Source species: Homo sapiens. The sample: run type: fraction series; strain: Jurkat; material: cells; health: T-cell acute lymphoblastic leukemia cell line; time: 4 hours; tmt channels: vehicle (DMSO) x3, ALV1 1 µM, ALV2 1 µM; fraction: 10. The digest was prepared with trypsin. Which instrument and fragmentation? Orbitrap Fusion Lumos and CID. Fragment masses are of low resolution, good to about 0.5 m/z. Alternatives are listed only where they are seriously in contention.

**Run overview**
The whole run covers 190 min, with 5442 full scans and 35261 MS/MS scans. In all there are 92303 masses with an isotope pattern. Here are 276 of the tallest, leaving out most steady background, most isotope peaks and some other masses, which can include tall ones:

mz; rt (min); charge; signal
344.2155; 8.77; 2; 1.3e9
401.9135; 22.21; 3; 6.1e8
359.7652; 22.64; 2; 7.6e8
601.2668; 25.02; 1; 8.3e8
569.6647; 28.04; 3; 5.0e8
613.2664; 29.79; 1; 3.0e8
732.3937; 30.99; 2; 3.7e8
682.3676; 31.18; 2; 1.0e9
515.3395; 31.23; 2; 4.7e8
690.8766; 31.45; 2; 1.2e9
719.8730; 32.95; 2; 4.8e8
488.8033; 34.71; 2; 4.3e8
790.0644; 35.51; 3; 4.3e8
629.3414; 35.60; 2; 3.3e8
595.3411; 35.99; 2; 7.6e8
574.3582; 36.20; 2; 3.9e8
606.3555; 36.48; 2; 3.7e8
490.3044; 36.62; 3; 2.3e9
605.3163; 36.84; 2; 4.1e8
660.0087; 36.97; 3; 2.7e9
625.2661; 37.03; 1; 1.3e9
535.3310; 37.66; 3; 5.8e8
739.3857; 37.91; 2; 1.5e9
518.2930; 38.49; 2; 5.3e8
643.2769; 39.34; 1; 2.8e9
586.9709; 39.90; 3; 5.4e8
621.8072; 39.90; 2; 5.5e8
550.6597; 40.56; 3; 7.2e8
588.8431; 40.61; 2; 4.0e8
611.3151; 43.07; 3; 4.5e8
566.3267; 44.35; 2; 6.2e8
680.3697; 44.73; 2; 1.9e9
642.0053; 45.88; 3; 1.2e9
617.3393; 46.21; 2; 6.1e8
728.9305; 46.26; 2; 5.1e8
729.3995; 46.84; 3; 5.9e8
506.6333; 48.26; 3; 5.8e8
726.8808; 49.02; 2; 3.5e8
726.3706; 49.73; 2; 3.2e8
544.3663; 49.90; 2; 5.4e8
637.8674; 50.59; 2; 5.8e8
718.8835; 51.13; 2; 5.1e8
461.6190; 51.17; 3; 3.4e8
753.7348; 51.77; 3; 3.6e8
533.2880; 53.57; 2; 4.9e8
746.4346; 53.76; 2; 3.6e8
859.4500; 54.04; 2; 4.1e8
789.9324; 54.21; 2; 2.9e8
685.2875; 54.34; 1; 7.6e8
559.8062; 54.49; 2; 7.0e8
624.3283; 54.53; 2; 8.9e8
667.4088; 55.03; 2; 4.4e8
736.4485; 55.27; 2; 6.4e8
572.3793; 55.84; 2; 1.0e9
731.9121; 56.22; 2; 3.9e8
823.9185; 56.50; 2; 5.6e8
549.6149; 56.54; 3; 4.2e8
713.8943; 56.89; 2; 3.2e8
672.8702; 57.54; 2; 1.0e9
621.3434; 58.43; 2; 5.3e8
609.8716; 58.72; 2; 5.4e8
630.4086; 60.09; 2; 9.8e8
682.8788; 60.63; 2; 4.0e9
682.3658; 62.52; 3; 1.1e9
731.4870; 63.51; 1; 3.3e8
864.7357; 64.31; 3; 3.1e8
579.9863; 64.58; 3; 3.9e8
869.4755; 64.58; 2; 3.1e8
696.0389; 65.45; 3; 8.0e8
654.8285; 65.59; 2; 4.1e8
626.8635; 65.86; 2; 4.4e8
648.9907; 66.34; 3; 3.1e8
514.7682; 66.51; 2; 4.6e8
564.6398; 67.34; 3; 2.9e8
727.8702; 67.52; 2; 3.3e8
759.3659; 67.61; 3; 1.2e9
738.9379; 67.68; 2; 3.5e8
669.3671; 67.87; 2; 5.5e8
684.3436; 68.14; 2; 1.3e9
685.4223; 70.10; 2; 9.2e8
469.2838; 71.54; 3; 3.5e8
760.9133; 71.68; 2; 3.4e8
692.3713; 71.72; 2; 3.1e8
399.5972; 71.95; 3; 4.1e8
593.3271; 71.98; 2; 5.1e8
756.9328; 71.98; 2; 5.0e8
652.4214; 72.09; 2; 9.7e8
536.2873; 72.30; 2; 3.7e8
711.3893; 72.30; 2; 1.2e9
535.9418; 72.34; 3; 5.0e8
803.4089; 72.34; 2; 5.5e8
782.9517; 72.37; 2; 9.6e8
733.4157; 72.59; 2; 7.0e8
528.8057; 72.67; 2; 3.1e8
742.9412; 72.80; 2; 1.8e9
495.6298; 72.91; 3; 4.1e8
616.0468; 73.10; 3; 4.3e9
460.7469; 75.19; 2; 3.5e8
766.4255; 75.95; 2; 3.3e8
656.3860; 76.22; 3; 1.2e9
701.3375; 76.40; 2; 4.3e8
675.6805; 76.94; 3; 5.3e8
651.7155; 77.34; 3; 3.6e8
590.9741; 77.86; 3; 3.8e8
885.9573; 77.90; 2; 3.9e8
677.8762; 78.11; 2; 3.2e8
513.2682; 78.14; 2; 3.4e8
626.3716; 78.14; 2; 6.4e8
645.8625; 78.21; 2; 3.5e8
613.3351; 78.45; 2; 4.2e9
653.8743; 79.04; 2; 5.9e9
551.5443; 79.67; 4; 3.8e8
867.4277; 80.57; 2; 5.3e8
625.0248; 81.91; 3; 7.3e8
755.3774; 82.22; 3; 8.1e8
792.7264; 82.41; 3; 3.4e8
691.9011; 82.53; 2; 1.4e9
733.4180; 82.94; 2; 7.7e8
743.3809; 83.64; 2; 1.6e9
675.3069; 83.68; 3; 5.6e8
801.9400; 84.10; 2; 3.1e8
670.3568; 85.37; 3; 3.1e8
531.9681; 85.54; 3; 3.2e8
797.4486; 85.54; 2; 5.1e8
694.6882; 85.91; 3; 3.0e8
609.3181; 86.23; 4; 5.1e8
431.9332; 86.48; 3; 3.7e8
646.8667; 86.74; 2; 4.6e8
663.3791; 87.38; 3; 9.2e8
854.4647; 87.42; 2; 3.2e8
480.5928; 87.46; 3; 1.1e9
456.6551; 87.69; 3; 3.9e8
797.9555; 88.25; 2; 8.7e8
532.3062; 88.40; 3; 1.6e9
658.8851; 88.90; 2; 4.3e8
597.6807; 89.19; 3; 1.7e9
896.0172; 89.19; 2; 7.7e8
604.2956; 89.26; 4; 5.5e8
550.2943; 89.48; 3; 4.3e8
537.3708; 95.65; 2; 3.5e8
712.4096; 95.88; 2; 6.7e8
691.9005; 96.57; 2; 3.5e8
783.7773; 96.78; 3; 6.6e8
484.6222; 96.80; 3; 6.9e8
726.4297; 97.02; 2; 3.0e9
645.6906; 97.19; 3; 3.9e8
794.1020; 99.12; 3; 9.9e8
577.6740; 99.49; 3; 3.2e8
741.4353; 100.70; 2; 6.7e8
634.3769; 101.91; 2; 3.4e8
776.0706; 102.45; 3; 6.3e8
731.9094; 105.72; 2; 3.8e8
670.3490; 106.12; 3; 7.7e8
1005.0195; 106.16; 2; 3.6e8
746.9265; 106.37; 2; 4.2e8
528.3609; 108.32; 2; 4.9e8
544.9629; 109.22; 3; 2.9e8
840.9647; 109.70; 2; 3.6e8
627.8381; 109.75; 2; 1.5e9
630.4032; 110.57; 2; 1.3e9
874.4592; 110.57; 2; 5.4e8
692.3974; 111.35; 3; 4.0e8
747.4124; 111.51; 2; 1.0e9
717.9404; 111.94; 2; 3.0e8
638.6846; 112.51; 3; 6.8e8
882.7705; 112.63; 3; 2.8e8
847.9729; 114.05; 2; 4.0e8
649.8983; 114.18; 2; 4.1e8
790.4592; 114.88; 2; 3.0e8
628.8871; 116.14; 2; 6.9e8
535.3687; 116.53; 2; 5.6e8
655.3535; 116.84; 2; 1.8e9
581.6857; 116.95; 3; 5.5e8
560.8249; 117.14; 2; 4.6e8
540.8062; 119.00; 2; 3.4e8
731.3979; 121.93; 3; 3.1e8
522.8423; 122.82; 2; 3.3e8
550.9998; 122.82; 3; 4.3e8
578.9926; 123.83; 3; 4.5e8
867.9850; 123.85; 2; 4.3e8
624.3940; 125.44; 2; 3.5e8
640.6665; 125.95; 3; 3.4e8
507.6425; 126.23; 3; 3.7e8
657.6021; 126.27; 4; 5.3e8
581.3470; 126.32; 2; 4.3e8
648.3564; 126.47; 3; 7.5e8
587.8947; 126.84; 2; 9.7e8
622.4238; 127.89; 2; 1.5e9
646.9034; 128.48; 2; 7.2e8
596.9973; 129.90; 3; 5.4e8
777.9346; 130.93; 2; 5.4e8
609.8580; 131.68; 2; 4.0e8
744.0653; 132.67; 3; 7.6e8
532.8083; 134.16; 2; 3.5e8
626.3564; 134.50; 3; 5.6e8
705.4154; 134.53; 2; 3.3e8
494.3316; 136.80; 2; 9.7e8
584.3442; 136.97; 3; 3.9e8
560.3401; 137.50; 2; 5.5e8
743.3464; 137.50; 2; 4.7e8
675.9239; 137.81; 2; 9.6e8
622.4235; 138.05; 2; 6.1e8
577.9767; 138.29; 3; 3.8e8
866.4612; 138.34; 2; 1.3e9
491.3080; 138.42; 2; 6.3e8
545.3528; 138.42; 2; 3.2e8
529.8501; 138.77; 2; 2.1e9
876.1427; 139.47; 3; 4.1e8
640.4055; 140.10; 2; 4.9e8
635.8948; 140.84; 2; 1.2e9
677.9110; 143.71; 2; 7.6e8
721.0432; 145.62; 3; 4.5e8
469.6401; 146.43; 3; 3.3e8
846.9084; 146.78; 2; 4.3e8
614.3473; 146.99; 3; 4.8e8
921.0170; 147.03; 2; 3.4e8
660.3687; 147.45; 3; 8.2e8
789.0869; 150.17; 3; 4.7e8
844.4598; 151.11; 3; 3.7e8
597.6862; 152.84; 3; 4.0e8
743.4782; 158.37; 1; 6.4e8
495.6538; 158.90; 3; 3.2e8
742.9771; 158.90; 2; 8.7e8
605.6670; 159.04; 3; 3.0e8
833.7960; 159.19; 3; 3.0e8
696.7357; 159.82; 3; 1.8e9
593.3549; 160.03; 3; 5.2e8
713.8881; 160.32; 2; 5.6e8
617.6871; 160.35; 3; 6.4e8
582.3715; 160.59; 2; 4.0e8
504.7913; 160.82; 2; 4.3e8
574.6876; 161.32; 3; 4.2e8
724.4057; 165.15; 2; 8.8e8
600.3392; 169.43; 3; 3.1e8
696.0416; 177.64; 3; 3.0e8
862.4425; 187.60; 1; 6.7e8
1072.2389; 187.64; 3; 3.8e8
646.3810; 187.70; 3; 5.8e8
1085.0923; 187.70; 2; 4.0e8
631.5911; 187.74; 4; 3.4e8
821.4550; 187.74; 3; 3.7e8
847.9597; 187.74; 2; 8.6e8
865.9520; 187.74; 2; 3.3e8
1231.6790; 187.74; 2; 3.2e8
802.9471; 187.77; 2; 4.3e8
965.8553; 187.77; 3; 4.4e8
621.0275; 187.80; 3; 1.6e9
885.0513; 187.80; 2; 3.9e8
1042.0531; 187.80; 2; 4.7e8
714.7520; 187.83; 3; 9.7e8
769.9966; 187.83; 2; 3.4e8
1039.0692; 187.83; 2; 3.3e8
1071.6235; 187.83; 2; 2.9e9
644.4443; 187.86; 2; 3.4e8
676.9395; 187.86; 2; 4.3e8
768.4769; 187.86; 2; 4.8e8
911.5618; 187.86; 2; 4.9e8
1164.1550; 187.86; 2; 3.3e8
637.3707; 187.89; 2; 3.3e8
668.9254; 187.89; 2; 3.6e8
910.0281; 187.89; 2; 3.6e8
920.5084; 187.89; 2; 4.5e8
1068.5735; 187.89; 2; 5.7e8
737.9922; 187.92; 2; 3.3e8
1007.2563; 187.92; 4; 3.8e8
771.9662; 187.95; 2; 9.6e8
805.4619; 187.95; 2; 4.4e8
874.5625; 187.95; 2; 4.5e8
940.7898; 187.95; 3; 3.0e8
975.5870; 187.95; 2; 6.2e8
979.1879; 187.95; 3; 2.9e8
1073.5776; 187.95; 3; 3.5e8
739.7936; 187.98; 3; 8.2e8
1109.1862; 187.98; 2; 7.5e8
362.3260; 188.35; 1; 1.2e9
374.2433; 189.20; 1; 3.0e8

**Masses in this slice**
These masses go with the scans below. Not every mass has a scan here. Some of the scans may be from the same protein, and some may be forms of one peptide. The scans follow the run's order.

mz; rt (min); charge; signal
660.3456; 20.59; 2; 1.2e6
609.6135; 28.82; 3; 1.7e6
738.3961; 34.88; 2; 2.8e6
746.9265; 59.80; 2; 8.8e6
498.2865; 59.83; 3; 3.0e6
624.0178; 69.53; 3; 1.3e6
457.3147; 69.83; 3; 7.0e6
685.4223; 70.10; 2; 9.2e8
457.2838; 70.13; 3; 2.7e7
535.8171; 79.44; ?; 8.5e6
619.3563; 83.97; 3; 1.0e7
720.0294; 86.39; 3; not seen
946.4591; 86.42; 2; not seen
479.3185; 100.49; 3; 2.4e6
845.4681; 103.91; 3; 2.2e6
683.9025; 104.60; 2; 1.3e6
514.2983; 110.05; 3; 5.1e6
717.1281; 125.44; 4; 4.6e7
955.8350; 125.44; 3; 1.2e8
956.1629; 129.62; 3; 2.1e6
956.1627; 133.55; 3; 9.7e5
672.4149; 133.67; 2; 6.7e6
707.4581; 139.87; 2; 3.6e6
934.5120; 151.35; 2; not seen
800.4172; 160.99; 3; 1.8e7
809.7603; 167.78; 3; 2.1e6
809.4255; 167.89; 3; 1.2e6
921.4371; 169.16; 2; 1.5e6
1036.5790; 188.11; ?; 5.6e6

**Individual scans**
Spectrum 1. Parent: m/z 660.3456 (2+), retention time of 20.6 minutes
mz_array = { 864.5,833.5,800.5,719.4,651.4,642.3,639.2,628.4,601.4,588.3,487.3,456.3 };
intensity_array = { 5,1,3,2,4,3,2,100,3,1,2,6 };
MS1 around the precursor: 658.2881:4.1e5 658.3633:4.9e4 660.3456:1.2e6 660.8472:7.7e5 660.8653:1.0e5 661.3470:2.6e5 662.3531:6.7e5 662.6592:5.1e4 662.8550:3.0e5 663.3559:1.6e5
Peak identities: 456.3: y4, 864.5: b6, 651.4: p-H2O++, 487.3: b3, 588.3: b4, 833.5: y7
Best hit: [TMT6plex]-AGETM[Oxidation]EPALR [0.90]
Protein: Uridine-cytidine kinase-like 1 (UCKL1, Q9NWZ5)

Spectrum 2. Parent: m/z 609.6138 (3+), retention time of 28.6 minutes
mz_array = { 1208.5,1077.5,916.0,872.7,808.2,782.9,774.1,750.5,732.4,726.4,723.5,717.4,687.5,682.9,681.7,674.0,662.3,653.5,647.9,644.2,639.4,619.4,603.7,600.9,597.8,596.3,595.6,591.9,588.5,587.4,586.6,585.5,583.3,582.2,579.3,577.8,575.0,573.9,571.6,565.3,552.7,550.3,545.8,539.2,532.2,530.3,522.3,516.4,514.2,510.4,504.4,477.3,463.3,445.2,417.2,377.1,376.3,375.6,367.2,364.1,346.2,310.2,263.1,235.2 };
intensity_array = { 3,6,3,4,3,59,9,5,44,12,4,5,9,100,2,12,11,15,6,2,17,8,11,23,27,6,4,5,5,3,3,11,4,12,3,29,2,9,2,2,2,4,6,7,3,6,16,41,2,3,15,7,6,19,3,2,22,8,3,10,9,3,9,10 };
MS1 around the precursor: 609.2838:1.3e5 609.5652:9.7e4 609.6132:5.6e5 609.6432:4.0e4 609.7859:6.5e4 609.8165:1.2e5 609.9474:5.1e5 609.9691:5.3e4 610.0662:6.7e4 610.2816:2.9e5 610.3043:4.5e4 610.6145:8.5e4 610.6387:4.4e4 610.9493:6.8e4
Peak identities: 682.9: y10++, 782.9: y12++, 732.4: y11++, 516.4: y12-H2O+++, 376.3: y1, 445.2: b4-H2O, 639.4: y9++, 522.3: a5 or y12+++, 504.4: y2, 653.5: b12-H2O++, 726.4: b13++, 674.0: y10-H2O++, 662.3: b12++, 364.1: b3, 235.2: a2, 346.2: b3-H2O, 263.1: b2, 774.1: y12-H2O++, 375.6: b7-H2O++ or y4++, 619.4: y3, 539.2: b10++, 463.3: b4, 1077.5: b10, 750.5: y4, 550.3: b5, 1208.5: b11, 532.2: b5-H2O, 310.2: y3++
Best hit: DFTVSAM[Oxidation]HGDMDQK[TMT6plex] [0.99]
Protein: Eukaryotic initiation factor 4A-I (EIF4A1, P60842)

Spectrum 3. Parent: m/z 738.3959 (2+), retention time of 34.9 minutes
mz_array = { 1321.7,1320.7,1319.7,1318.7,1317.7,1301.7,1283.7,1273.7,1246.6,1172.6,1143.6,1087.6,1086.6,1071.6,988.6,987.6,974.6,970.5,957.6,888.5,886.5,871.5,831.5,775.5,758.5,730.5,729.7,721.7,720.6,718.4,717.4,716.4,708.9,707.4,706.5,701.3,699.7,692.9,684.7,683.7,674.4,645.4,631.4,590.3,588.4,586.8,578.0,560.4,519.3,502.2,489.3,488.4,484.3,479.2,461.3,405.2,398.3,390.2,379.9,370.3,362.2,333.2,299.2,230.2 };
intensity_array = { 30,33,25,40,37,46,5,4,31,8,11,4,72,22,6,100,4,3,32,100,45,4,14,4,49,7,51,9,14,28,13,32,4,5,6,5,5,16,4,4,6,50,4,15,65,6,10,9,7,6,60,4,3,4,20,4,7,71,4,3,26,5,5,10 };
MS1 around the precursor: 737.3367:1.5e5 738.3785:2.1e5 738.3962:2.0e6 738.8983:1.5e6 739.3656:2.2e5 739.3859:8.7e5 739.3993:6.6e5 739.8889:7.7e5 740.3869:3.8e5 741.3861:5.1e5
Peak identities: 987.6: y9, 888.5: y8, 1086.6: y10, 390.2: b1, 588.4: b3, 489.3: b2, 729.7: p-H2O++, 645.4: b4, 758.5: b5, 1301.7: b10, 886.5: b6, 957.6: b7, 718.4: y6, 362.2: a1, 1071.6: b8, 461.3: a2, 590.3: y5, 831.5: y7, 560.4: a3, 1172.6: b9, 519.3: y4, 502.2: y4-NH3, 988.6: y9 isotope, 701.3: y6-NH3, 1283.7: b10-H2O, 1087.6: y10 isotope, 1273.7: a10, 405.2: y3, 871.5: y8-NH3, 970.5: y9-NH3
Best hit: [TMT6plex]-C[Carbamidomethyl]VVGIQANTER [0.99]
Protein: Fumarate hydratase, mitochondrial (FH, P07954)

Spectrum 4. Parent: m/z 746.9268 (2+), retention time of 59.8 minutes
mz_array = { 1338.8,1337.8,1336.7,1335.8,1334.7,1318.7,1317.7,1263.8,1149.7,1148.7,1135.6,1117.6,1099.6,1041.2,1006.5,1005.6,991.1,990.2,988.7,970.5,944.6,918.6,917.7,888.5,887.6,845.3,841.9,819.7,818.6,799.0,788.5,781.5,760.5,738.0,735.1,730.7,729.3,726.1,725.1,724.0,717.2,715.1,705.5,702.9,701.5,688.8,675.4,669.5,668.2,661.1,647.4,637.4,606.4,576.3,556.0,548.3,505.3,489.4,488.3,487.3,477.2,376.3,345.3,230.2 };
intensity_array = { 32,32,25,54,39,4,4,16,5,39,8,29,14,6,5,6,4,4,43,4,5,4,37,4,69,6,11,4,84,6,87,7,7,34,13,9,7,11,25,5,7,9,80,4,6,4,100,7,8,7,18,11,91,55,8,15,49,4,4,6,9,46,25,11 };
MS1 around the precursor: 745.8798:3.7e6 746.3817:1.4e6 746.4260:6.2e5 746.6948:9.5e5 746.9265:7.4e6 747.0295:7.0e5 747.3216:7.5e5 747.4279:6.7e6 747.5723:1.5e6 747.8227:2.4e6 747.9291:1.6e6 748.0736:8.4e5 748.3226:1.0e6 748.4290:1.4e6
Peak identities: 675.4: b4, 606.4: y3, 788.5: b5, 818.6: y5, 705.5: y4, 887.6: b6, 576.3: b3, 505.3: y2 or b2, 376.3: y1, 988.7: y7, 1148.7: y8, 917.7: y6, 738.0: p-H2O++, 1117.6: b8, 345.3: b1, 647.4: a4, 548.3: a3, 1099.6: b8-H2O, 477.2: a2, 760.5: a5, 487.3: b2-H2O, 1149.7: y8 isotope, 819.7: y5 isotope, 918.6: y6 isotope, 888.5: b6 isotope
Best hit: [TMT6plex]-DC[Carbamidomethyl]AVIVTQ[Deamidated]K[TMT6plex] [0.99]
Protein: Proteasome subunit alpha type-6 (PSMA6, P60900)

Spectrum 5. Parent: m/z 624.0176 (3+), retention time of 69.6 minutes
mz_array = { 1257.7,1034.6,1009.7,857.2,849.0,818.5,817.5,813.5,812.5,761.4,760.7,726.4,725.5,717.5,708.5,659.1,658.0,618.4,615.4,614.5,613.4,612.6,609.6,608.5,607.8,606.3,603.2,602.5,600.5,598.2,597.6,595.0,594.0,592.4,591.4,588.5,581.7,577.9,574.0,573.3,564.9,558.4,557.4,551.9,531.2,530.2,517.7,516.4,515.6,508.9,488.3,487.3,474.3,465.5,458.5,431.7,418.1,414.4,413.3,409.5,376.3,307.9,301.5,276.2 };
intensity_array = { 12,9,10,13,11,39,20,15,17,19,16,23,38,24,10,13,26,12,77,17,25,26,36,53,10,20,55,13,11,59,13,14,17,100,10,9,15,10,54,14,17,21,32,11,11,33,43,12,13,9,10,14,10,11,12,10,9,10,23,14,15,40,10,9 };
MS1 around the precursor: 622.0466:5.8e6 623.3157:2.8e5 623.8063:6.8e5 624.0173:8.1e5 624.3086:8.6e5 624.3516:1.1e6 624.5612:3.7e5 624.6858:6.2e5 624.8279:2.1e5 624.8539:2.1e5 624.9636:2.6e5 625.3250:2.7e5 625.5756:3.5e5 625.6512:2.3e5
Peak identities: 307.9: b3++, 725.5: y7, 530.2: b7++, 557.4: y5, 726.4: y7 isotope, 761.4: b4, 812.5: y8, 573.3: b8++, 618.4: p-H2O+++, 431.7: b5++, 276.2: y2
Best hit: [TMT6plex]-RIDFTPVSPAPSPTR [0.95]
Protein: PABIR family member 2 (PABIR2, Q7Z309)

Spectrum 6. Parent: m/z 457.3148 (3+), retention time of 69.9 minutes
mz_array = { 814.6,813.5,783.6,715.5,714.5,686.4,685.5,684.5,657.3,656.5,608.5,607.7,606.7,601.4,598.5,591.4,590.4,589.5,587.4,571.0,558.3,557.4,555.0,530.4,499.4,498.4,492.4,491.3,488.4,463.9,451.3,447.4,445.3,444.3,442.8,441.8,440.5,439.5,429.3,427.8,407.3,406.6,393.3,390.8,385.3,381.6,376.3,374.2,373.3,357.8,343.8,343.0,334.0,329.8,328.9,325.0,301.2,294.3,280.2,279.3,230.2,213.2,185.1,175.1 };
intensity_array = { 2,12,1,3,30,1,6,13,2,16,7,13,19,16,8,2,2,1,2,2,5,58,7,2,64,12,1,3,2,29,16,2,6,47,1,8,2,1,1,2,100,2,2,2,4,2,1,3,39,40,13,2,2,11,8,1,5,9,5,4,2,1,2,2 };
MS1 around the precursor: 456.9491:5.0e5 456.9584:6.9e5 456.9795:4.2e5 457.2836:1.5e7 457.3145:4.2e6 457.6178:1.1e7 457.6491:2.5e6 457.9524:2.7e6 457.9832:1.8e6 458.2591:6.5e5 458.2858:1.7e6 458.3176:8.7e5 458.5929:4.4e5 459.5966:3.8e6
Peak identities: 451.3: p-H2O+++, 343.8: b2++, 684.5: y6, 498.4: b5++, 294.3: y5++ or b1++, 441.8: b4++, 598.5: b7++, 555.0: b6++, 685.5: y6 isotope, 488.4: y4, 343.0: y6++
Best hit: [TMT6plex]-K[TMT6plex]VPVLLSR [0.90]
Protein: DNA repair protein XRCC3 (XRCC3, O43542)

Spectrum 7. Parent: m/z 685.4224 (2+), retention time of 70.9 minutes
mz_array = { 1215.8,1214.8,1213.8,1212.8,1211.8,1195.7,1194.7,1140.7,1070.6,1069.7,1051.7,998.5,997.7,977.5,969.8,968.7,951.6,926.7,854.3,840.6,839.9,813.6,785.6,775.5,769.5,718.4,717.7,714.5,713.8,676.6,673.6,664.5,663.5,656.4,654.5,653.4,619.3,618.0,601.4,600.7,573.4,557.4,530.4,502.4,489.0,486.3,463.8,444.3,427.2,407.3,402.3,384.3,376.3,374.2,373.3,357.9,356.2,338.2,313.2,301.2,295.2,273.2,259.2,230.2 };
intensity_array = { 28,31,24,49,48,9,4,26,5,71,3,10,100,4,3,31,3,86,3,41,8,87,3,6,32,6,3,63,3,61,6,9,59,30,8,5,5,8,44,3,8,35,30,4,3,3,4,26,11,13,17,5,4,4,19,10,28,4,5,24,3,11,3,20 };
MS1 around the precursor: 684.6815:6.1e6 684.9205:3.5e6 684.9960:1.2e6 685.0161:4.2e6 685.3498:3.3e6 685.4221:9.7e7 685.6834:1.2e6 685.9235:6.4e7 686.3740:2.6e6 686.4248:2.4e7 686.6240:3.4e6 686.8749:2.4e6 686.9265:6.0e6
Peak identities: 997.7: b8, 813.6: b6, 926.7: b7, 1069.7: y10, 714.5: b5, 676.6: p-H2O++, 601.4: b4, 840.6: y8, 557.4: y5, 769.5: y7, 968.7: y9, 530.4: b3, 656.4: y6, 356.2: y3-NH3, 444.3: y4, 301.2: b1, 373.3: y3, 402.3: b2, 273.2: a1, 427.2: y4-NH3, 998.5: b8 isotope, 1195.7: b10, 573.4: a4, 1070.6: y10 isotope, 384.3: b2-H2O, 376.3: y7-H2O++, 502.4: a3, 1051.7: y10-H2O, 951.6: y9-NH3, 785.6: a6, 259.2: y2-NH3
Best hit: [TMT6plex]-ATQALVLAPTR [0.99]
Protein: Eukaryotic initiation factor 4A-I (EIF4A1, P60842)

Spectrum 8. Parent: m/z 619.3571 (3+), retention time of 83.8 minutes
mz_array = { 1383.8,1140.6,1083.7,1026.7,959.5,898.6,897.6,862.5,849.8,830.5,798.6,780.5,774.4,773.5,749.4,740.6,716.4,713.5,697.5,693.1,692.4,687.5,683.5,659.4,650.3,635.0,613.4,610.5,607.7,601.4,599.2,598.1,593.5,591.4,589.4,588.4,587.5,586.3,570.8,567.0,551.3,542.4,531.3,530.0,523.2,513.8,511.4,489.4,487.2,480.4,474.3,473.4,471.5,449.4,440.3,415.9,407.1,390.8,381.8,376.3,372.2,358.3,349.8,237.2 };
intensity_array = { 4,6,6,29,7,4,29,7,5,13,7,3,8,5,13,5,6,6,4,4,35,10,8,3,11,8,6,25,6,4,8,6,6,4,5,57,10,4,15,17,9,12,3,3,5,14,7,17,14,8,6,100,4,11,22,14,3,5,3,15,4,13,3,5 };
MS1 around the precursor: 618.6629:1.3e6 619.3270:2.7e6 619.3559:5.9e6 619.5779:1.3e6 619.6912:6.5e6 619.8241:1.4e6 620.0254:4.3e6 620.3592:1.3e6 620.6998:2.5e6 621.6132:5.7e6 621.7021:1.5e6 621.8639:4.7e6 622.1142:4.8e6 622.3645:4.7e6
Peak identities: 473.4: y2, 588.4: y3, 692.4: b12++, 1026.7: b8, 897.6: b7, 610.5: b4, 440.3: b7-H2O++, 376.3: y1, 570.8: b10++, 415.9: y6++, 513.8: b8++, 830.5: y6, 358.3: y1-H2O, 542.4: b9++, 449.4: b7++, 480.4: y7++, 683.5: b12-H2O++, 635.0: b11++, 798.6: b6, 511.4: b3, 959.5: y7, 474.3: y2 isotope, 716.4: y4, 1083.7: b9, 1140.6: b10, 237.2: y2++, 773.5: y5, 589.4: y3 isotope, 697.5: b5, 898.6: b7 isotope, 1383.8: b12, 780.5: b6-H2O, 530.0: y8++
Best hit: [TMT6plex]-PALVSTVEGGQDPK[TMT6plex] [0.99]
Protein: Protein RRP5 homolog (PDCD11, Q14690)

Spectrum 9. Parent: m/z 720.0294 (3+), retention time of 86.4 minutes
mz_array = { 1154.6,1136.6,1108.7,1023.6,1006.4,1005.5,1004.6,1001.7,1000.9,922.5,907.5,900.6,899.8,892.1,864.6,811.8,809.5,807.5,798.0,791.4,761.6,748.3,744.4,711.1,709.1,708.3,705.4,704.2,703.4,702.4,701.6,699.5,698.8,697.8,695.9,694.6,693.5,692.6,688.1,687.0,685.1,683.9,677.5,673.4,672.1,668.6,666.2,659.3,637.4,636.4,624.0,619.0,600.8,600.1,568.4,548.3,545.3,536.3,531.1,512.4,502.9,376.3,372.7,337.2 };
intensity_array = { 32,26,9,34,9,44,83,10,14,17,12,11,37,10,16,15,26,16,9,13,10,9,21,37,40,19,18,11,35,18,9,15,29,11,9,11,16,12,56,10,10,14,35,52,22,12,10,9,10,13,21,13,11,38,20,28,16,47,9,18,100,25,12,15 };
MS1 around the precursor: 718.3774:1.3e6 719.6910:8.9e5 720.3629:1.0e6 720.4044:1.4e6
Peak identities: 502.9: y6++, 1004.6: y6, 673.4: y3, 536.3: y2, 1005.5: y6 isotope, 1023.6: b7, 1154.6: b8, 698.8: b10-H2O++, 1136.6: b8-H2O, 809.5: b5, 376.3: y1, 744.4: y4, 568.4: y7++, 708.3: b4 or b10++, 512.4: b7++, 922.5: b6, 807.5: y11++, 545.3: b3, 811.8: b12++, 791.4: b5-H2O, 619.0: y8++, 907.5: y5, 892.1: b13++
Best hit: [TMT6plex]-AEDYTLTMPYAHC[Carbamidomethyl]K[TMT6plex] [0.99]
Protein: Oxysterol-binding protein-related protein 5 (OSBPL5, Q9H0X9)

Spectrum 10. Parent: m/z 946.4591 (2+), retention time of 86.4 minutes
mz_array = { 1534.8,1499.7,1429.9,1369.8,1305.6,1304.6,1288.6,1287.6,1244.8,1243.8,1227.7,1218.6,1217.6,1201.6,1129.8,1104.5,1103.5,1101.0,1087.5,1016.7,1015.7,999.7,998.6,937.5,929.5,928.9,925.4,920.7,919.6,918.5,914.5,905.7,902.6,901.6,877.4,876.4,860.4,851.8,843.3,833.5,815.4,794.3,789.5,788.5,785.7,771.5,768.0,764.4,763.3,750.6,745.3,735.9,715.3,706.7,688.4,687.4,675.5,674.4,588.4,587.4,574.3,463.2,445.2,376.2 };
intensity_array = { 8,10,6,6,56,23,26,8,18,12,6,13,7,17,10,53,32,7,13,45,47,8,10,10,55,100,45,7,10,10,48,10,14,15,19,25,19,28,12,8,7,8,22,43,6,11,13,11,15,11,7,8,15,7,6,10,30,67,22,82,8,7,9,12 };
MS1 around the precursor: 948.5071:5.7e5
Peak identities: nothing assigned
Best hit: no peptide assigned

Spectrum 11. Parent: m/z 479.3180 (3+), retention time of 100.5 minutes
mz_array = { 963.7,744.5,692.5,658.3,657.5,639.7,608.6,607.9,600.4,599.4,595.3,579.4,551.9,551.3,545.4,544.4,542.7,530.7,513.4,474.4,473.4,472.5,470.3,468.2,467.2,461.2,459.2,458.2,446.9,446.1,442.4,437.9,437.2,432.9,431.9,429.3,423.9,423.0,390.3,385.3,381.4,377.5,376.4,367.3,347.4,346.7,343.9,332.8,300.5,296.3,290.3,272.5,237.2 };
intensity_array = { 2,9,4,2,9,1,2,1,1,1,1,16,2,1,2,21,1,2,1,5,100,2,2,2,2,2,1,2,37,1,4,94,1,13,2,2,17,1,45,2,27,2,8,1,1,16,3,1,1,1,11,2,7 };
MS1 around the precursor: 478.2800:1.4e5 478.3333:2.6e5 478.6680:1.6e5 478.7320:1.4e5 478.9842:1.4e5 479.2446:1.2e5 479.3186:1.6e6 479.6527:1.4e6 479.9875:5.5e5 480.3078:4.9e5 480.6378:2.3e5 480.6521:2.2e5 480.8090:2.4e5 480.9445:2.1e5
Peak identities: 473.4: y2, 437.9: b6-H2O++, 390.3: b5++, 446.9: b6++, 381.4: b5-H2O++, 544.4: y3, 346.7: b4++, 579.4: b3, 290.3: b3++, 657.5: y4, 744.5: y5, 376.4: y1, 237.2: y2++, 474.4: y2 isotope, 442.4: b2, 692.5: b4, 963.7: b7, 429.3: y6++, 545.4: y3 isotope, 377.5: y1 isotope
Best hit: [TMT6plex]-VIHLSLAPK[TMT6plex] [0.99]
Protein: Protein RRP5 homolog (PDCD11, Q14690)

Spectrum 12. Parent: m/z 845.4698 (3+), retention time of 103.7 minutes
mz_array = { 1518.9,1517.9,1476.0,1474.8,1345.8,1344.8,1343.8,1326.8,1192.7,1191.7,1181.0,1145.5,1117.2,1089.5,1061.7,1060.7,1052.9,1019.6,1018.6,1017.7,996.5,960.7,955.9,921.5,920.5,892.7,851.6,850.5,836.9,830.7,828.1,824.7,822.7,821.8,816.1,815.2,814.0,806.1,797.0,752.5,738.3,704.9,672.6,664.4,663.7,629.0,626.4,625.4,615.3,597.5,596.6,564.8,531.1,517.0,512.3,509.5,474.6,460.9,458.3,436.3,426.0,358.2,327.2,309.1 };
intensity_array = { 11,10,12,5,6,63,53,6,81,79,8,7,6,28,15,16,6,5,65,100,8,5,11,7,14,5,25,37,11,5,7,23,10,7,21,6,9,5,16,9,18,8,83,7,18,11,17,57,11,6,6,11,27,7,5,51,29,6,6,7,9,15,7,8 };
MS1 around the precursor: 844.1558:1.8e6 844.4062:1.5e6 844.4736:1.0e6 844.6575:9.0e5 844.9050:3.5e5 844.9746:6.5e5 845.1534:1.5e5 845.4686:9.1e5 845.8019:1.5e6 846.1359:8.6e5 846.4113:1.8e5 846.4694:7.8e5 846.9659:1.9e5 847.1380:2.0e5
Peak identities: 1017.7: y9, 672.6: y12++, 1191.7: b9, 1018.6: y9 isotope, 625.4: b4, 1343.8: y12, 509.5: y9++, 850.5: b6, 1089.5: y20++, 531.1: b8++, 851.6: b6 isotope, 738.3: y13++, 626.4: b4 isotope, 1060.7: b8, 358.2: b1, 920.5: y8, 615.3: y5, 955.9: y17++, 1517.9: b12, 426.0: b6++, 752.5: y6, 1181.0: b20++, 996.5: b17++, 1145.5: y10, 921.5: y8 isotope, 1326.8: y12-NH3, 460.9: y8++, 1052.9: b18++, 512.3: b3, 1474.8: y13, 960.7: b16++
Best hit: [TMT6plex]-QPGLPQPLMPTQPPAHALQQR [0.99]
Protein: Histone-lysine N-methyltransferase 2D (KMT2D, O14686)

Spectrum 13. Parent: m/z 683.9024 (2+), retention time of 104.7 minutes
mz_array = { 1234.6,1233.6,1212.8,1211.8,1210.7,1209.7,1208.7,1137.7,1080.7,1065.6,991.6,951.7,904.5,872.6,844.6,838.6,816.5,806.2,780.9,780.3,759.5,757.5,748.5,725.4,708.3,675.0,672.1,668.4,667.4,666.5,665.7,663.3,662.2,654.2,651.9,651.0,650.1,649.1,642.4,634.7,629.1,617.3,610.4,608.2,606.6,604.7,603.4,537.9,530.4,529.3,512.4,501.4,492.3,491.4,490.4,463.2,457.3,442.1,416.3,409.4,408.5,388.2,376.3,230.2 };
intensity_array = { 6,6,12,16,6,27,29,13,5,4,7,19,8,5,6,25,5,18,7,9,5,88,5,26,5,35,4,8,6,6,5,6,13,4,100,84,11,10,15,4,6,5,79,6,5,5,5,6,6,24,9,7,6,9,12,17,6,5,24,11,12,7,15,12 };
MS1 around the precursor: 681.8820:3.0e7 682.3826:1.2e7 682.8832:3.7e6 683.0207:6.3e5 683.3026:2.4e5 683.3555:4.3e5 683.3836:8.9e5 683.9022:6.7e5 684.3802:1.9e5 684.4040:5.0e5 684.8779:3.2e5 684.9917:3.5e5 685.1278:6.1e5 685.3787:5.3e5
Peak identities: 757.5: b5, 610.4: y3, 675.0: p-H2O++, 725.4: y4, 838.6: y5, 529.3: b3, 416.3: b2, 951.7: y6, 463.2: y2, 376.3: y1, 642.4: b4, 904.5: b6, 991.6: b7, 388.2: a2, 501.4: a3, 530.4: b3 isotope, 708.3: y4-NH3, 1080.7: y7
Best hit: [TMT6plex]-GEIIDFSK[TMT6plex] [0.99]
Protein: Histone acetyltransferase KAT6B (KAT6B, Q8WYB5)

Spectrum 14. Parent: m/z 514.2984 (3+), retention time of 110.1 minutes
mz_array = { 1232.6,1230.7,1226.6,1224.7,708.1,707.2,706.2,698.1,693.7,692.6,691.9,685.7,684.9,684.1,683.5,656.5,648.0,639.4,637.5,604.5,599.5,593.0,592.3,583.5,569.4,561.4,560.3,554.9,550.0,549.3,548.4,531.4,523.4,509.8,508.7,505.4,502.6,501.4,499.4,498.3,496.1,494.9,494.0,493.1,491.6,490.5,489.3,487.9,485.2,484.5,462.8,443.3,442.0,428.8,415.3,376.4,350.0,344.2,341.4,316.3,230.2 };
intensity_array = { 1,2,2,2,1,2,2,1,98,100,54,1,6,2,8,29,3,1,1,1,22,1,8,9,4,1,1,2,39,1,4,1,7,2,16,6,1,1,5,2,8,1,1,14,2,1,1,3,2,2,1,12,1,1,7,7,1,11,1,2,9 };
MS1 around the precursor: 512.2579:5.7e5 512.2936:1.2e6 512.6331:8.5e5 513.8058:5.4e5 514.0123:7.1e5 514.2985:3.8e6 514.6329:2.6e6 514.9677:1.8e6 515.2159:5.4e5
Peak identities: nothing assigned
Best hit: no confident match

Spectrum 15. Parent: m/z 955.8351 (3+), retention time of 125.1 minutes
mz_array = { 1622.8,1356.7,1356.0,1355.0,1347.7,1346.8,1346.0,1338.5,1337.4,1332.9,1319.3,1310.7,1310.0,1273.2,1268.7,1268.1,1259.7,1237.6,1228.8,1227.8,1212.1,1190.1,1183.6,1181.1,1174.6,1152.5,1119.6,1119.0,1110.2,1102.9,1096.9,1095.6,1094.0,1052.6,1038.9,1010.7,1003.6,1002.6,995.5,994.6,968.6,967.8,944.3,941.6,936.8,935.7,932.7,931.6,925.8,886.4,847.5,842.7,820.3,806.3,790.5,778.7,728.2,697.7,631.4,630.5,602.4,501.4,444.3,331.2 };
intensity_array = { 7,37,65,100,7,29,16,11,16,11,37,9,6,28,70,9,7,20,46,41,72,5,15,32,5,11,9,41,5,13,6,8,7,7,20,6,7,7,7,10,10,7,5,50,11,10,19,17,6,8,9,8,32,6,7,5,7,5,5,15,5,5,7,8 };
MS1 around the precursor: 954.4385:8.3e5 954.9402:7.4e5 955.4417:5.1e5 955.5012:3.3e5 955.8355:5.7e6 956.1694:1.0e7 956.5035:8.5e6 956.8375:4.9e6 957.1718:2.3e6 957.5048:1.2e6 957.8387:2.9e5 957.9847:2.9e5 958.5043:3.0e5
Peak identities: 1119.0: y21++, 1227.8: y12, 1181.1: b21++, 820.3: b13++, 1237.6: b22++, 1038.9: y20++, 932.7: b15++, 931.6: y9, 1346.0: b24++, 1337.4: b24-H2O++, 630.5: b4, 1102.9: b19++, 1152.5: b20++, 936.8: y18++, 994.6: b7, 1310.7: b10, 1268.1: y24++, 847.5: b6, 1095.6: b8, 331.2: b1, 886.4: y17++, 842.7: y16++, 1002.6: y10, 444.3: b2, 790.5: b5, 995.5: b7 isotope, 728.2: y14++, 602.4: a4, 778.7: y15++, 631.4: b4 isotope, 501.4: b3
Best hit: [TMT6plex]-TLGEC[Carbamidomethyl]GFTSQTARPQAPATVGLAFR [0.99]
Protein: Elongin-B (ELOB, Q15370)

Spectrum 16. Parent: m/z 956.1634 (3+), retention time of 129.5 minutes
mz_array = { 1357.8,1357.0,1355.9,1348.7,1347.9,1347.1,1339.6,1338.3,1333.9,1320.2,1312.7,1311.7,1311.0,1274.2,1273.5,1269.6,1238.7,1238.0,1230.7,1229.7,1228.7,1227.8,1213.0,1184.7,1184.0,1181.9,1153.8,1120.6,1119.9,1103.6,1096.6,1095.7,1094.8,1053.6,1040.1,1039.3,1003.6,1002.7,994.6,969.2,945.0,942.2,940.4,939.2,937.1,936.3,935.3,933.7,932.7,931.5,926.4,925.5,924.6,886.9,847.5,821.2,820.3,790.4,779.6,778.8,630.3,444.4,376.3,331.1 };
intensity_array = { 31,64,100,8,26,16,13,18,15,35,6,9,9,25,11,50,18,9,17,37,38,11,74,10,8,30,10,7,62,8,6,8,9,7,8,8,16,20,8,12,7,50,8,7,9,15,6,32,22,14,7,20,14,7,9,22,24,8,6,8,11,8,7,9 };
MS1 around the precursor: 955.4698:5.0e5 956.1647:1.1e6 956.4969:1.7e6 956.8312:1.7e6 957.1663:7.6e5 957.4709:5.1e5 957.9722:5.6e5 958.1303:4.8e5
Compared with scan 15, the neutral mass is about 0.98 Da heavier. Recurring here: that scan's b6, b7, b13++, b22++, y9, y10, y15++ and y20++.
Peak identities: 1228.7: y12, 1229.7: y12 isotope, 820.3: b13++, 1002.7: y10, 1347.1: b24++, 931.5: y9, 1273.5: b23++, 630.3: b4, 1238.0: b22++, 847.5: b6, 331.1: b1, 444.4: b2, 994.6: b7, 1039.3: y20++, 1184.0: y22++, 778.8: y15++, 790.4: b5, 376.3: y3-NH3, 886.9: y17++
Best hit: [TMT6plex]-TLGEC[Carbamidomethyl]GFTSQTARPQ[Deamidated]APATVGLAFR [0.75] or [TMT6plex]-TLGEC[Carbamidomethyl]GFTSQ[Deamidated]TARPQAPATVGLAFR [0.15]
Protein: Elongin-B (ELOB, Q15370)

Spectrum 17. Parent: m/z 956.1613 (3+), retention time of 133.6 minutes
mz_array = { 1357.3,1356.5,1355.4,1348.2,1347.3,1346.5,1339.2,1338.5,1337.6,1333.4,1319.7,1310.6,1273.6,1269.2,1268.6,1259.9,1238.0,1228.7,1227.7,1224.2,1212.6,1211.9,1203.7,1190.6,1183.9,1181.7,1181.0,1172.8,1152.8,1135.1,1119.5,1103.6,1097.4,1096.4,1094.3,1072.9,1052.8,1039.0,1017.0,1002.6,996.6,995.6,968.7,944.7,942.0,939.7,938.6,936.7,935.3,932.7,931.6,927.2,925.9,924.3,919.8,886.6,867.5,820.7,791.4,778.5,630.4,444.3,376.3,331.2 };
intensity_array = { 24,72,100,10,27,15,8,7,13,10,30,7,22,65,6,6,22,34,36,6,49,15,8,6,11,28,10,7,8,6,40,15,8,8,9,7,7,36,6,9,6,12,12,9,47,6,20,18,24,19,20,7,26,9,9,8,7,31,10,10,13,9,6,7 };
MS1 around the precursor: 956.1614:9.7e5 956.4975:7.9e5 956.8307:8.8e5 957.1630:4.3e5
Against scan 15, this peptide measures about 0.98 Da heavier. The peaks in common include scan 15's b22++, b24++, y9, y10, y12, y15++, y17++ and y20++.
Peak identities: 1119.5: y21++, 1039.0: y20++, 1227.7: y12, 1228.7: y12 isotope, 820.7: b13++, 1273.6: b23++, 1238.0: b22++, 931.6: y9, 1346.5: b24++, 1211.9: y23++, 1337.6: b24-H2O++, 630.4: b4, 968.7: b16++, 1183.9: y22++, 778.5: y15++, 1181.0: b21++, 444.3: b2, 1002.6: y10, 1152.8: b20++, 886.6: y17++, 1052.8: b18++, 331.2: b1, 1268.6: y24++, 1259.9: y24-H2O++, 376.3: y3-NH3, 1017.0: b17++
Best hit: [TMT6plex]-TLGEC[Carbamidomethyl]GFTSQ[Deamidated]TARPQAPATVGLAFR [0.70] or [TMT6plex]-TLGEC[Carbamidomethyl]GFTSQTARPQ[Deamidated]APATVGLAFR [0.10]
Protein: Elongin-B (ELOB, Q15370), if the peptide is right

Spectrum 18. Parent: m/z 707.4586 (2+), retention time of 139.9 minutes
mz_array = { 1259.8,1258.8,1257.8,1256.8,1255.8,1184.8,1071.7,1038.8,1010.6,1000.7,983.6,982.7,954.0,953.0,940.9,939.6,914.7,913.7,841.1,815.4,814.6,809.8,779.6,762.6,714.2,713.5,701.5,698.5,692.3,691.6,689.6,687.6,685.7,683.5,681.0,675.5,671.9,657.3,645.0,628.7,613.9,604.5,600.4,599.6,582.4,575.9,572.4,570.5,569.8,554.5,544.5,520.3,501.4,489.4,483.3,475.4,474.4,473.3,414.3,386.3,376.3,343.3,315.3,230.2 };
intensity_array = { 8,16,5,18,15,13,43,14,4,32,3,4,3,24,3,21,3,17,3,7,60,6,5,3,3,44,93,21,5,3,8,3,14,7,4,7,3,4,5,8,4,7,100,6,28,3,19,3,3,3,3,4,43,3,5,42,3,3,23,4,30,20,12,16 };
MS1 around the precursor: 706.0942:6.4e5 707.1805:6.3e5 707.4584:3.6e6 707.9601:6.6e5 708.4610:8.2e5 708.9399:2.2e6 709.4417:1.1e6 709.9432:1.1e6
Peak identities: 600.4: b4, 701.5: y4, 814.6: y5, 713.5: b5, 501.4: b3, 1071.7: y8, 475.4: y2, 1000.7: y7, 376.3: y1, 582.4: b4-H2O, 414.3: b2, 939.6: b7, 698.5: p-H2O++, 343.3: b1, 913.7: y6, 1038.8: b8, 315.3: a1, 604.5: y3, 815.4: y5 isotope, 683.5: y4-H2O, 483.3: b3-H2O, 386.3: a2, 982.7: y7-H2O, 914.7: y6 isotope
Best hit: [TMT6plex]-LASVLPEVK[TMT6plex] [0.99]
Protein: Histone-lysine N-methyltransferase 2D (KMT2D, O14686)

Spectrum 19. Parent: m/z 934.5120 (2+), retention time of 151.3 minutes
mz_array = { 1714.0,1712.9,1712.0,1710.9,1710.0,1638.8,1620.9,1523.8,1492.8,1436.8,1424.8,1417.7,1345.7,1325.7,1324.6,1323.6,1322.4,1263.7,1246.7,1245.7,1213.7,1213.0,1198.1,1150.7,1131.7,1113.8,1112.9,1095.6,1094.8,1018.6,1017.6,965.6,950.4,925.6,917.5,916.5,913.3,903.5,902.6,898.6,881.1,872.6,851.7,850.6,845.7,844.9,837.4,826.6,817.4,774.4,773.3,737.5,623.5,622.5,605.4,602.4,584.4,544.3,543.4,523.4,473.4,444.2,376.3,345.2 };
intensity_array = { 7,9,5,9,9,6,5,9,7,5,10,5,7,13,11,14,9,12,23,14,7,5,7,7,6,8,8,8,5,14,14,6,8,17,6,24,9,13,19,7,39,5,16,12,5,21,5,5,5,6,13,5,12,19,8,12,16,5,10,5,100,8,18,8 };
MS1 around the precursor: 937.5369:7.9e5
Peak identities: 622.5: y3, 902.6: b6, 376.3: y1, 1245.7: b9, 1017.6: b7, 903.5: b6 isotope, 850.6: y5, 543.4: b3, 444.2: b2, 345.2: b1, 605.4: y3-NH3, 965.6: y6, 737.5: y4, 523.4: y2, 544.3: b3 isotope
Best hit: [TMT6plex]-DVVTEEDLDVFK[TMT6plex] with an M+1 precursor [0.99]
Protein: Histone acetyltransferase KAT6B (KAT6B, Q8WYB5)

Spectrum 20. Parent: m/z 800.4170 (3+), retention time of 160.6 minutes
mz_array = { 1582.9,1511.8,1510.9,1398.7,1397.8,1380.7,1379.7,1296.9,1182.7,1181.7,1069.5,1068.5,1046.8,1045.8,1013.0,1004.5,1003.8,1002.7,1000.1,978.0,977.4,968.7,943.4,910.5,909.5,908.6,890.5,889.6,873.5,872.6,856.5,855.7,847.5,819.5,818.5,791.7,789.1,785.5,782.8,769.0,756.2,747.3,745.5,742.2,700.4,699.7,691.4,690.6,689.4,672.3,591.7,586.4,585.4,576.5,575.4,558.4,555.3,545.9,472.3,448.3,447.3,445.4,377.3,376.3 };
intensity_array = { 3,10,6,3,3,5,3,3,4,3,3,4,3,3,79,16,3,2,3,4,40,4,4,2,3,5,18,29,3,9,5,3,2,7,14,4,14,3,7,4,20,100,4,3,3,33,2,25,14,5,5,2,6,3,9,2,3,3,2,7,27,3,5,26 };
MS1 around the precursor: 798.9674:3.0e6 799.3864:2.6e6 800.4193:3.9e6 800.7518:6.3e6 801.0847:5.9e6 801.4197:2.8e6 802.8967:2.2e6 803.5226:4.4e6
Peak identities: 747.3: b10-H2O++, 1013.0: b15++, 977.4: b14++, 699.7: b9++, 889.6: y6, 447.3: y2, 376.3: y1, 690.6: b9-H2O++, 756.2: b10++, 689.4: y4, 818.5: y5, 872.6: y6-NH3, 575.4: y3, 819.5: y5 isotope, 448.3: y2 isotope, 585.4: b3, 1510.9: b10, 908.6: b5, 377.3: y1 isotope, 791.7: b11++, 745.5: b4, 1068.5: b6, 445.4: y6++, 873.5: y6-NH3 isotope, 1379.7: b9-H2O, 1181.7: b7, 909.5: b5 isotope, 576.5: y3 isotope, 1069.5: b6 isotope, 1397.8: b9, 1002.7: y7, 558.4: y3-NH3, 472.3: b2, 586.4: b3 isotope
Best hit: [TMT6plex]-ELIC[Carbamidomethyl]YC[Carbamidomethyl]LDTIAENQAK[TMT6plex] [0.99]
Protein: DNA repair protein XRCC4 (XRCC4, Q13426)

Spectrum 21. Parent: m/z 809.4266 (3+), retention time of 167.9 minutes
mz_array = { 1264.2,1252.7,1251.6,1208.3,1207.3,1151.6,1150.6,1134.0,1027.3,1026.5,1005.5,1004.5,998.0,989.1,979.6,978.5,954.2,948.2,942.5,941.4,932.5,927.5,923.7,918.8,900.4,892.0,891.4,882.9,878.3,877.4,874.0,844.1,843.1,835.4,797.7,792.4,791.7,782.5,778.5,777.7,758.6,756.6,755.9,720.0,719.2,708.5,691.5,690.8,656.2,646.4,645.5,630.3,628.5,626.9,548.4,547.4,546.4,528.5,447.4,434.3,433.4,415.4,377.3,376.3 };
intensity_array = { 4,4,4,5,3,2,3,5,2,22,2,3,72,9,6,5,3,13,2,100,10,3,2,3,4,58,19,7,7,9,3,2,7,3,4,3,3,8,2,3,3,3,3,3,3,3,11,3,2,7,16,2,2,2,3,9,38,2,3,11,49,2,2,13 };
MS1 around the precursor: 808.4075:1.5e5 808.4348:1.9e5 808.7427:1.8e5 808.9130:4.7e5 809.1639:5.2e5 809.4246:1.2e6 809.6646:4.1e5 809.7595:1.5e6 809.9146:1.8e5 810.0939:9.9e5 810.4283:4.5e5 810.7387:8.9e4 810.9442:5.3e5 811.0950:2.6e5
Peak identities: 941.4: b15++, 433.4: y2, 546.4: y3, 891.4: b14++, 645.5: y4, 376.3: y1, 691.5: b4, 434.3: y2 isotope, 547.4: y3 isotope, 877.4: b5, 646.4: y4 isotope, 978.5: b6, 1251.6: b9, 1252.7: b9 isotope, 758.6: y5, 1150.6: b8, 1151.6: b8 isotope, 628.5: y4-NH3, 377.3: y1 isotope
Best hit: [TMT6plex]-AENFWTGDTSSDQLVLGK[TMT6plex] [0.99]
Protein: Inositol 1,4,5-trisphosphate receptor-interacting protein-like 1 (ITPRIPL1, Q6GPH6)

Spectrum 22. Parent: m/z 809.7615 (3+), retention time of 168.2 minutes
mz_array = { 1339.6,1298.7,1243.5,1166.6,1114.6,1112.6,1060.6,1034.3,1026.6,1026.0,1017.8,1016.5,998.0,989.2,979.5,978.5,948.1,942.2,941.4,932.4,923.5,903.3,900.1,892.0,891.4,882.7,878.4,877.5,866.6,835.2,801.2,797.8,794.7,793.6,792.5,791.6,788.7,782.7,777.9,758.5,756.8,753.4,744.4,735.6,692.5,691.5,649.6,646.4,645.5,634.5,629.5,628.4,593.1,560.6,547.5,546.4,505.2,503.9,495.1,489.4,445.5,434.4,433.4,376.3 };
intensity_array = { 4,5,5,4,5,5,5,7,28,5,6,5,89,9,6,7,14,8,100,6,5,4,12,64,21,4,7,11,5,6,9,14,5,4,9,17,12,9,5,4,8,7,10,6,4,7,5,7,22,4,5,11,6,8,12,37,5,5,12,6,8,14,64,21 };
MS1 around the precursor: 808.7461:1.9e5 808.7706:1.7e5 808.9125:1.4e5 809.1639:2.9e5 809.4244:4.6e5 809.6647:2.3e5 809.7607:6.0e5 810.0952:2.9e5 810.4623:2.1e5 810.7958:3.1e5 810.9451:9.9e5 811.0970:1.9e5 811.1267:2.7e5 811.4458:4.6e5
Peak identities: 941.4: b15++, 433.4: y2, 546.4: y3, 645.5: y4, 891.4: b14++, 376.3: y1, 434.4: y2 isotope, 547.5: y3 isotope, 877.5: b5, 628.4: y4-NH3, 691.5: b4, 878.4: b5 isotope, 978.5: b6, 646.4: y4 isotope, 1026.0: b17++, 629.5: y4-NH3 isotope, 692.5: b4 isotope
Best hit: [TMT6plex]-AENFWTGDTSSDQLVLGK[TMT6plex] with an M+1 precursor [0.60] or [TMT6plex]-AEN[Deamidated]FWTGDTSSDQLVLGK[TMT6plex] [0.35]
Protein: Inositol 1,4,5-trisphosphate receptor-interacting protein-like 1 (ITPRIPL1, Q6GPH6)

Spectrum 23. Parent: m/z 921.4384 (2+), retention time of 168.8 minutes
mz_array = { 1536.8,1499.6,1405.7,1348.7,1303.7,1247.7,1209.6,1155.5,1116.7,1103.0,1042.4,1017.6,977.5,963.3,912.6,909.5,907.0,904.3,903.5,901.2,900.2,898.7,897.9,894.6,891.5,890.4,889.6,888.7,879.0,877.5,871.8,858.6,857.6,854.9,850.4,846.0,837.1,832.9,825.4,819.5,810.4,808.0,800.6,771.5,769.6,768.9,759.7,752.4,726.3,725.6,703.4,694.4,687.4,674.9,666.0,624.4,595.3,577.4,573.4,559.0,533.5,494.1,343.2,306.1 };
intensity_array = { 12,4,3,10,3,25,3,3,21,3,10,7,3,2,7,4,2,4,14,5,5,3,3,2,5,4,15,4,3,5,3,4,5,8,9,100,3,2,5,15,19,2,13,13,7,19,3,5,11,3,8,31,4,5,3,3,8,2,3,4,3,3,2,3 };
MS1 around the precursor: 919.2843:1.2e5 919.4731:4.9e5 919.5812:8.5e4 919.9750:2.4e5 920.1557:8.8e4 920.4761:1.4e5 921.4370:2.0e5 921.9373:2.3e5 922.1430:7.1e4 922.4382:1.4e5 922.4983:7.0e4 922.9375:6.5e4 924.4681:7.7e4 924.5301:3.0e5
Peak identities: 1247.7: b9, 1116.7: b8, 800.6: b5, 1536.8: b12, 726.3: y7, 1348.7: b10, 1042.4: y10, 595.3: y6, 912.6: p-H2O++, 1017.6: b7, 857.6: b6, 825.4: y8, 687.4: b4, 1499.6: y14, 306.1: y3, 1155.5: y11, 573.4: b3, 1405.7: b11, 494.1: y5, 343.2: b1
Best hit: [TMT6plex]-ITENIGC[Carbamidomethyl]VMTGMTAD [0.99]
Protein: Proteasome subunit alpha type-6 (PSMA6, P60900)

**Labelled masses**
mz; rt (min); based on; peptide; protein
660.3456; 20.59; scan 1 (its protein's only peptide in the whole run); [TMT6plex]-AGETM[Oxidation]EPALR; UCKL1 (rests on one peptide)
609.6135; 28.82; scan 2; DFTVSAM[Oxidation]HGDMDQK[TMT6plex]; EIF4A1
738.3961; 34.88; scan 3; [TMT6plex]-C[Carbamidomethyl]VVGIQANTER; FH
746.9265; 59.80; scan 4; [TMT6plex]-DC[Carbamidomethyl]AVIVTQ[Deamidated]K[TMT6plex]; PSMA6
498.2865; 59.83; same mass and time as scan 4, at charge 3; [TMT6plex]-DC[Carbamidomethyl]AVIVTQ[Deamidated]K[TMT6plex]; PSMA6
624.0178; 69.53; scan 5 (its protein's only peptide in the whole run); [TMT6plex]-RIDFTPVSPAPSPTR; PABIR2 (rests on one peptide)
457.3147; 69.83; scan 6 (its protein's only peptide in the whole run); [TMT6plex]-K[TMT6plex]VPVLLSR; XRCC3 (rests on one peptide)
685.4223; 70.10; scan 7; [TMT6plex]-ATQALVLAPTR; EIF4A1
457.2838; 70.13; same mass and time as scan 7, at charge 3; [TMT6plex]-ATQALVLAPTR; EIF4A1
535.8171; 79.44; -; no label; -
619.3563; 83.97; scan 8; [TMT6plex]-PALVSTVEGGQDPK[TMT6plex]; PDCD11
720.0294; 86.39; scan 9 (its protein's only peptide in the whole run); [TMT6plex]-AEDYTLTMPYAHC[Carbamidomethyl]K[TMT6plex]; OSBPL5 (rests on one peptide)
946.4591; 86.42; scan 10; no label; -
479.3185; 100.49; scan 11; [TMT6plex]-VIHLSLAPK[TMT6plex]; PDCD11
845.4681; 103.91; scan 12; [TMT6plex]-QPGLPQPLMPTQPPAHALQQR; KMT2D
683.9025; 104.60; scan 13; [TMT6plex]-GEIIDFSK[TMT6plex]; KAT6B
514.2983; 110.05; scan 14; no label; -
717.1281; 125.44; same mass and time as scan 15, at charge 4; [TMT6plex]-TLGEC[Carbamidomethyl]GFTSQTARPQAPATVGLAFR; ELOB
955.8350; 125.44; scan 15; [TMT6plex]-TLGEC[Carbamidomethyl]GFTSQTARPQAPATVGLAFR; ELOB
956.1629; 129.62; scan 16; [TMT6plex]-TLGEC[Carbamidomethyl]GFTSQTARPQ[Deamidated]APATVGLAFR (site uncertain); ELOB
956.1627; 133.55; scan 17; [TMT6plex]-TLGEC[Carbamidomethyl]GFTSQ[Deamidated]TARPQAPATVGLAFR (uncertain); ELOB, if the peptide is right
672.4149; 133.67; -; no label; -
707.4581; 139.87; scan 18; [TMT6plex]-LASVLPEVK[TMT6plex]; KMT2D
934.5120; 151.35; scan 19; [TMT6plex]-DVVTEEDLDVFK[TMT6plex] with an M+1 precursor; KAT6B
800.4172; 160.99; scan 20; [TMT6plex]-ELIC[Carbamidomethyl]YC[Carbamidomethyl]LDTIAENQAK[TMT6plex]; XRCC4
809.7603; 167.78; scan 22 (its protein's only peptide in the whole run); [TMT6plex]-AENFWTGDTSSDQLVLGK[TMT6plex] with an M+1 precursor (uncertain); ITPRIPL1 (rests on one peptide)
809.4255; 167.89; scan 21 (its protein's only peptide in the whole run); [TMT6plex]-AENFWTGDTSSDQLVLGK[TMT6plex]; ITPRIPL1 (rests on one peptide)
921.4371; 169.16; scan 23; [TMT6plex]-ITENIGC[Carbamidomethyl]VMTGMTAD; PSMA6
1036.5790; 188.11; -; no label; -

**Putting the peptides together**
- Scans 2 and 7: 2 peptides of Eukaryotic initiation factor 4A-I (EIF4A1, P60842). These scans cover residues 100-110 and 296-309 of its 406 residues.
- Scans 4 and 23: 2 peptides of Proteasome subunit alpha type-6 (PSMA6, P60900). These scans cover residues 46-54 and 72-86 of its 246 residues.
- Scans 8 and 11: 2 peptides of Protein RRP5 homolog (PDCD11, Q14690). These scans cover residues 708-721 and 1821-1829 of its 1871 residues.
- Scans 12 and 18: 2 peptides of Histone-lysine N-methyltransferase 2D (KMT2D, O14686). These scans cover residues 3111-3119 and 3322-3342 of its 5537 residues.
- Scans 13 and 19: 2 peptides of Histone acetyltransferase KAT6B (KAT6B, Q8WYB5). These scans cover residues 453-460 and 686-697 of its 2073 residues.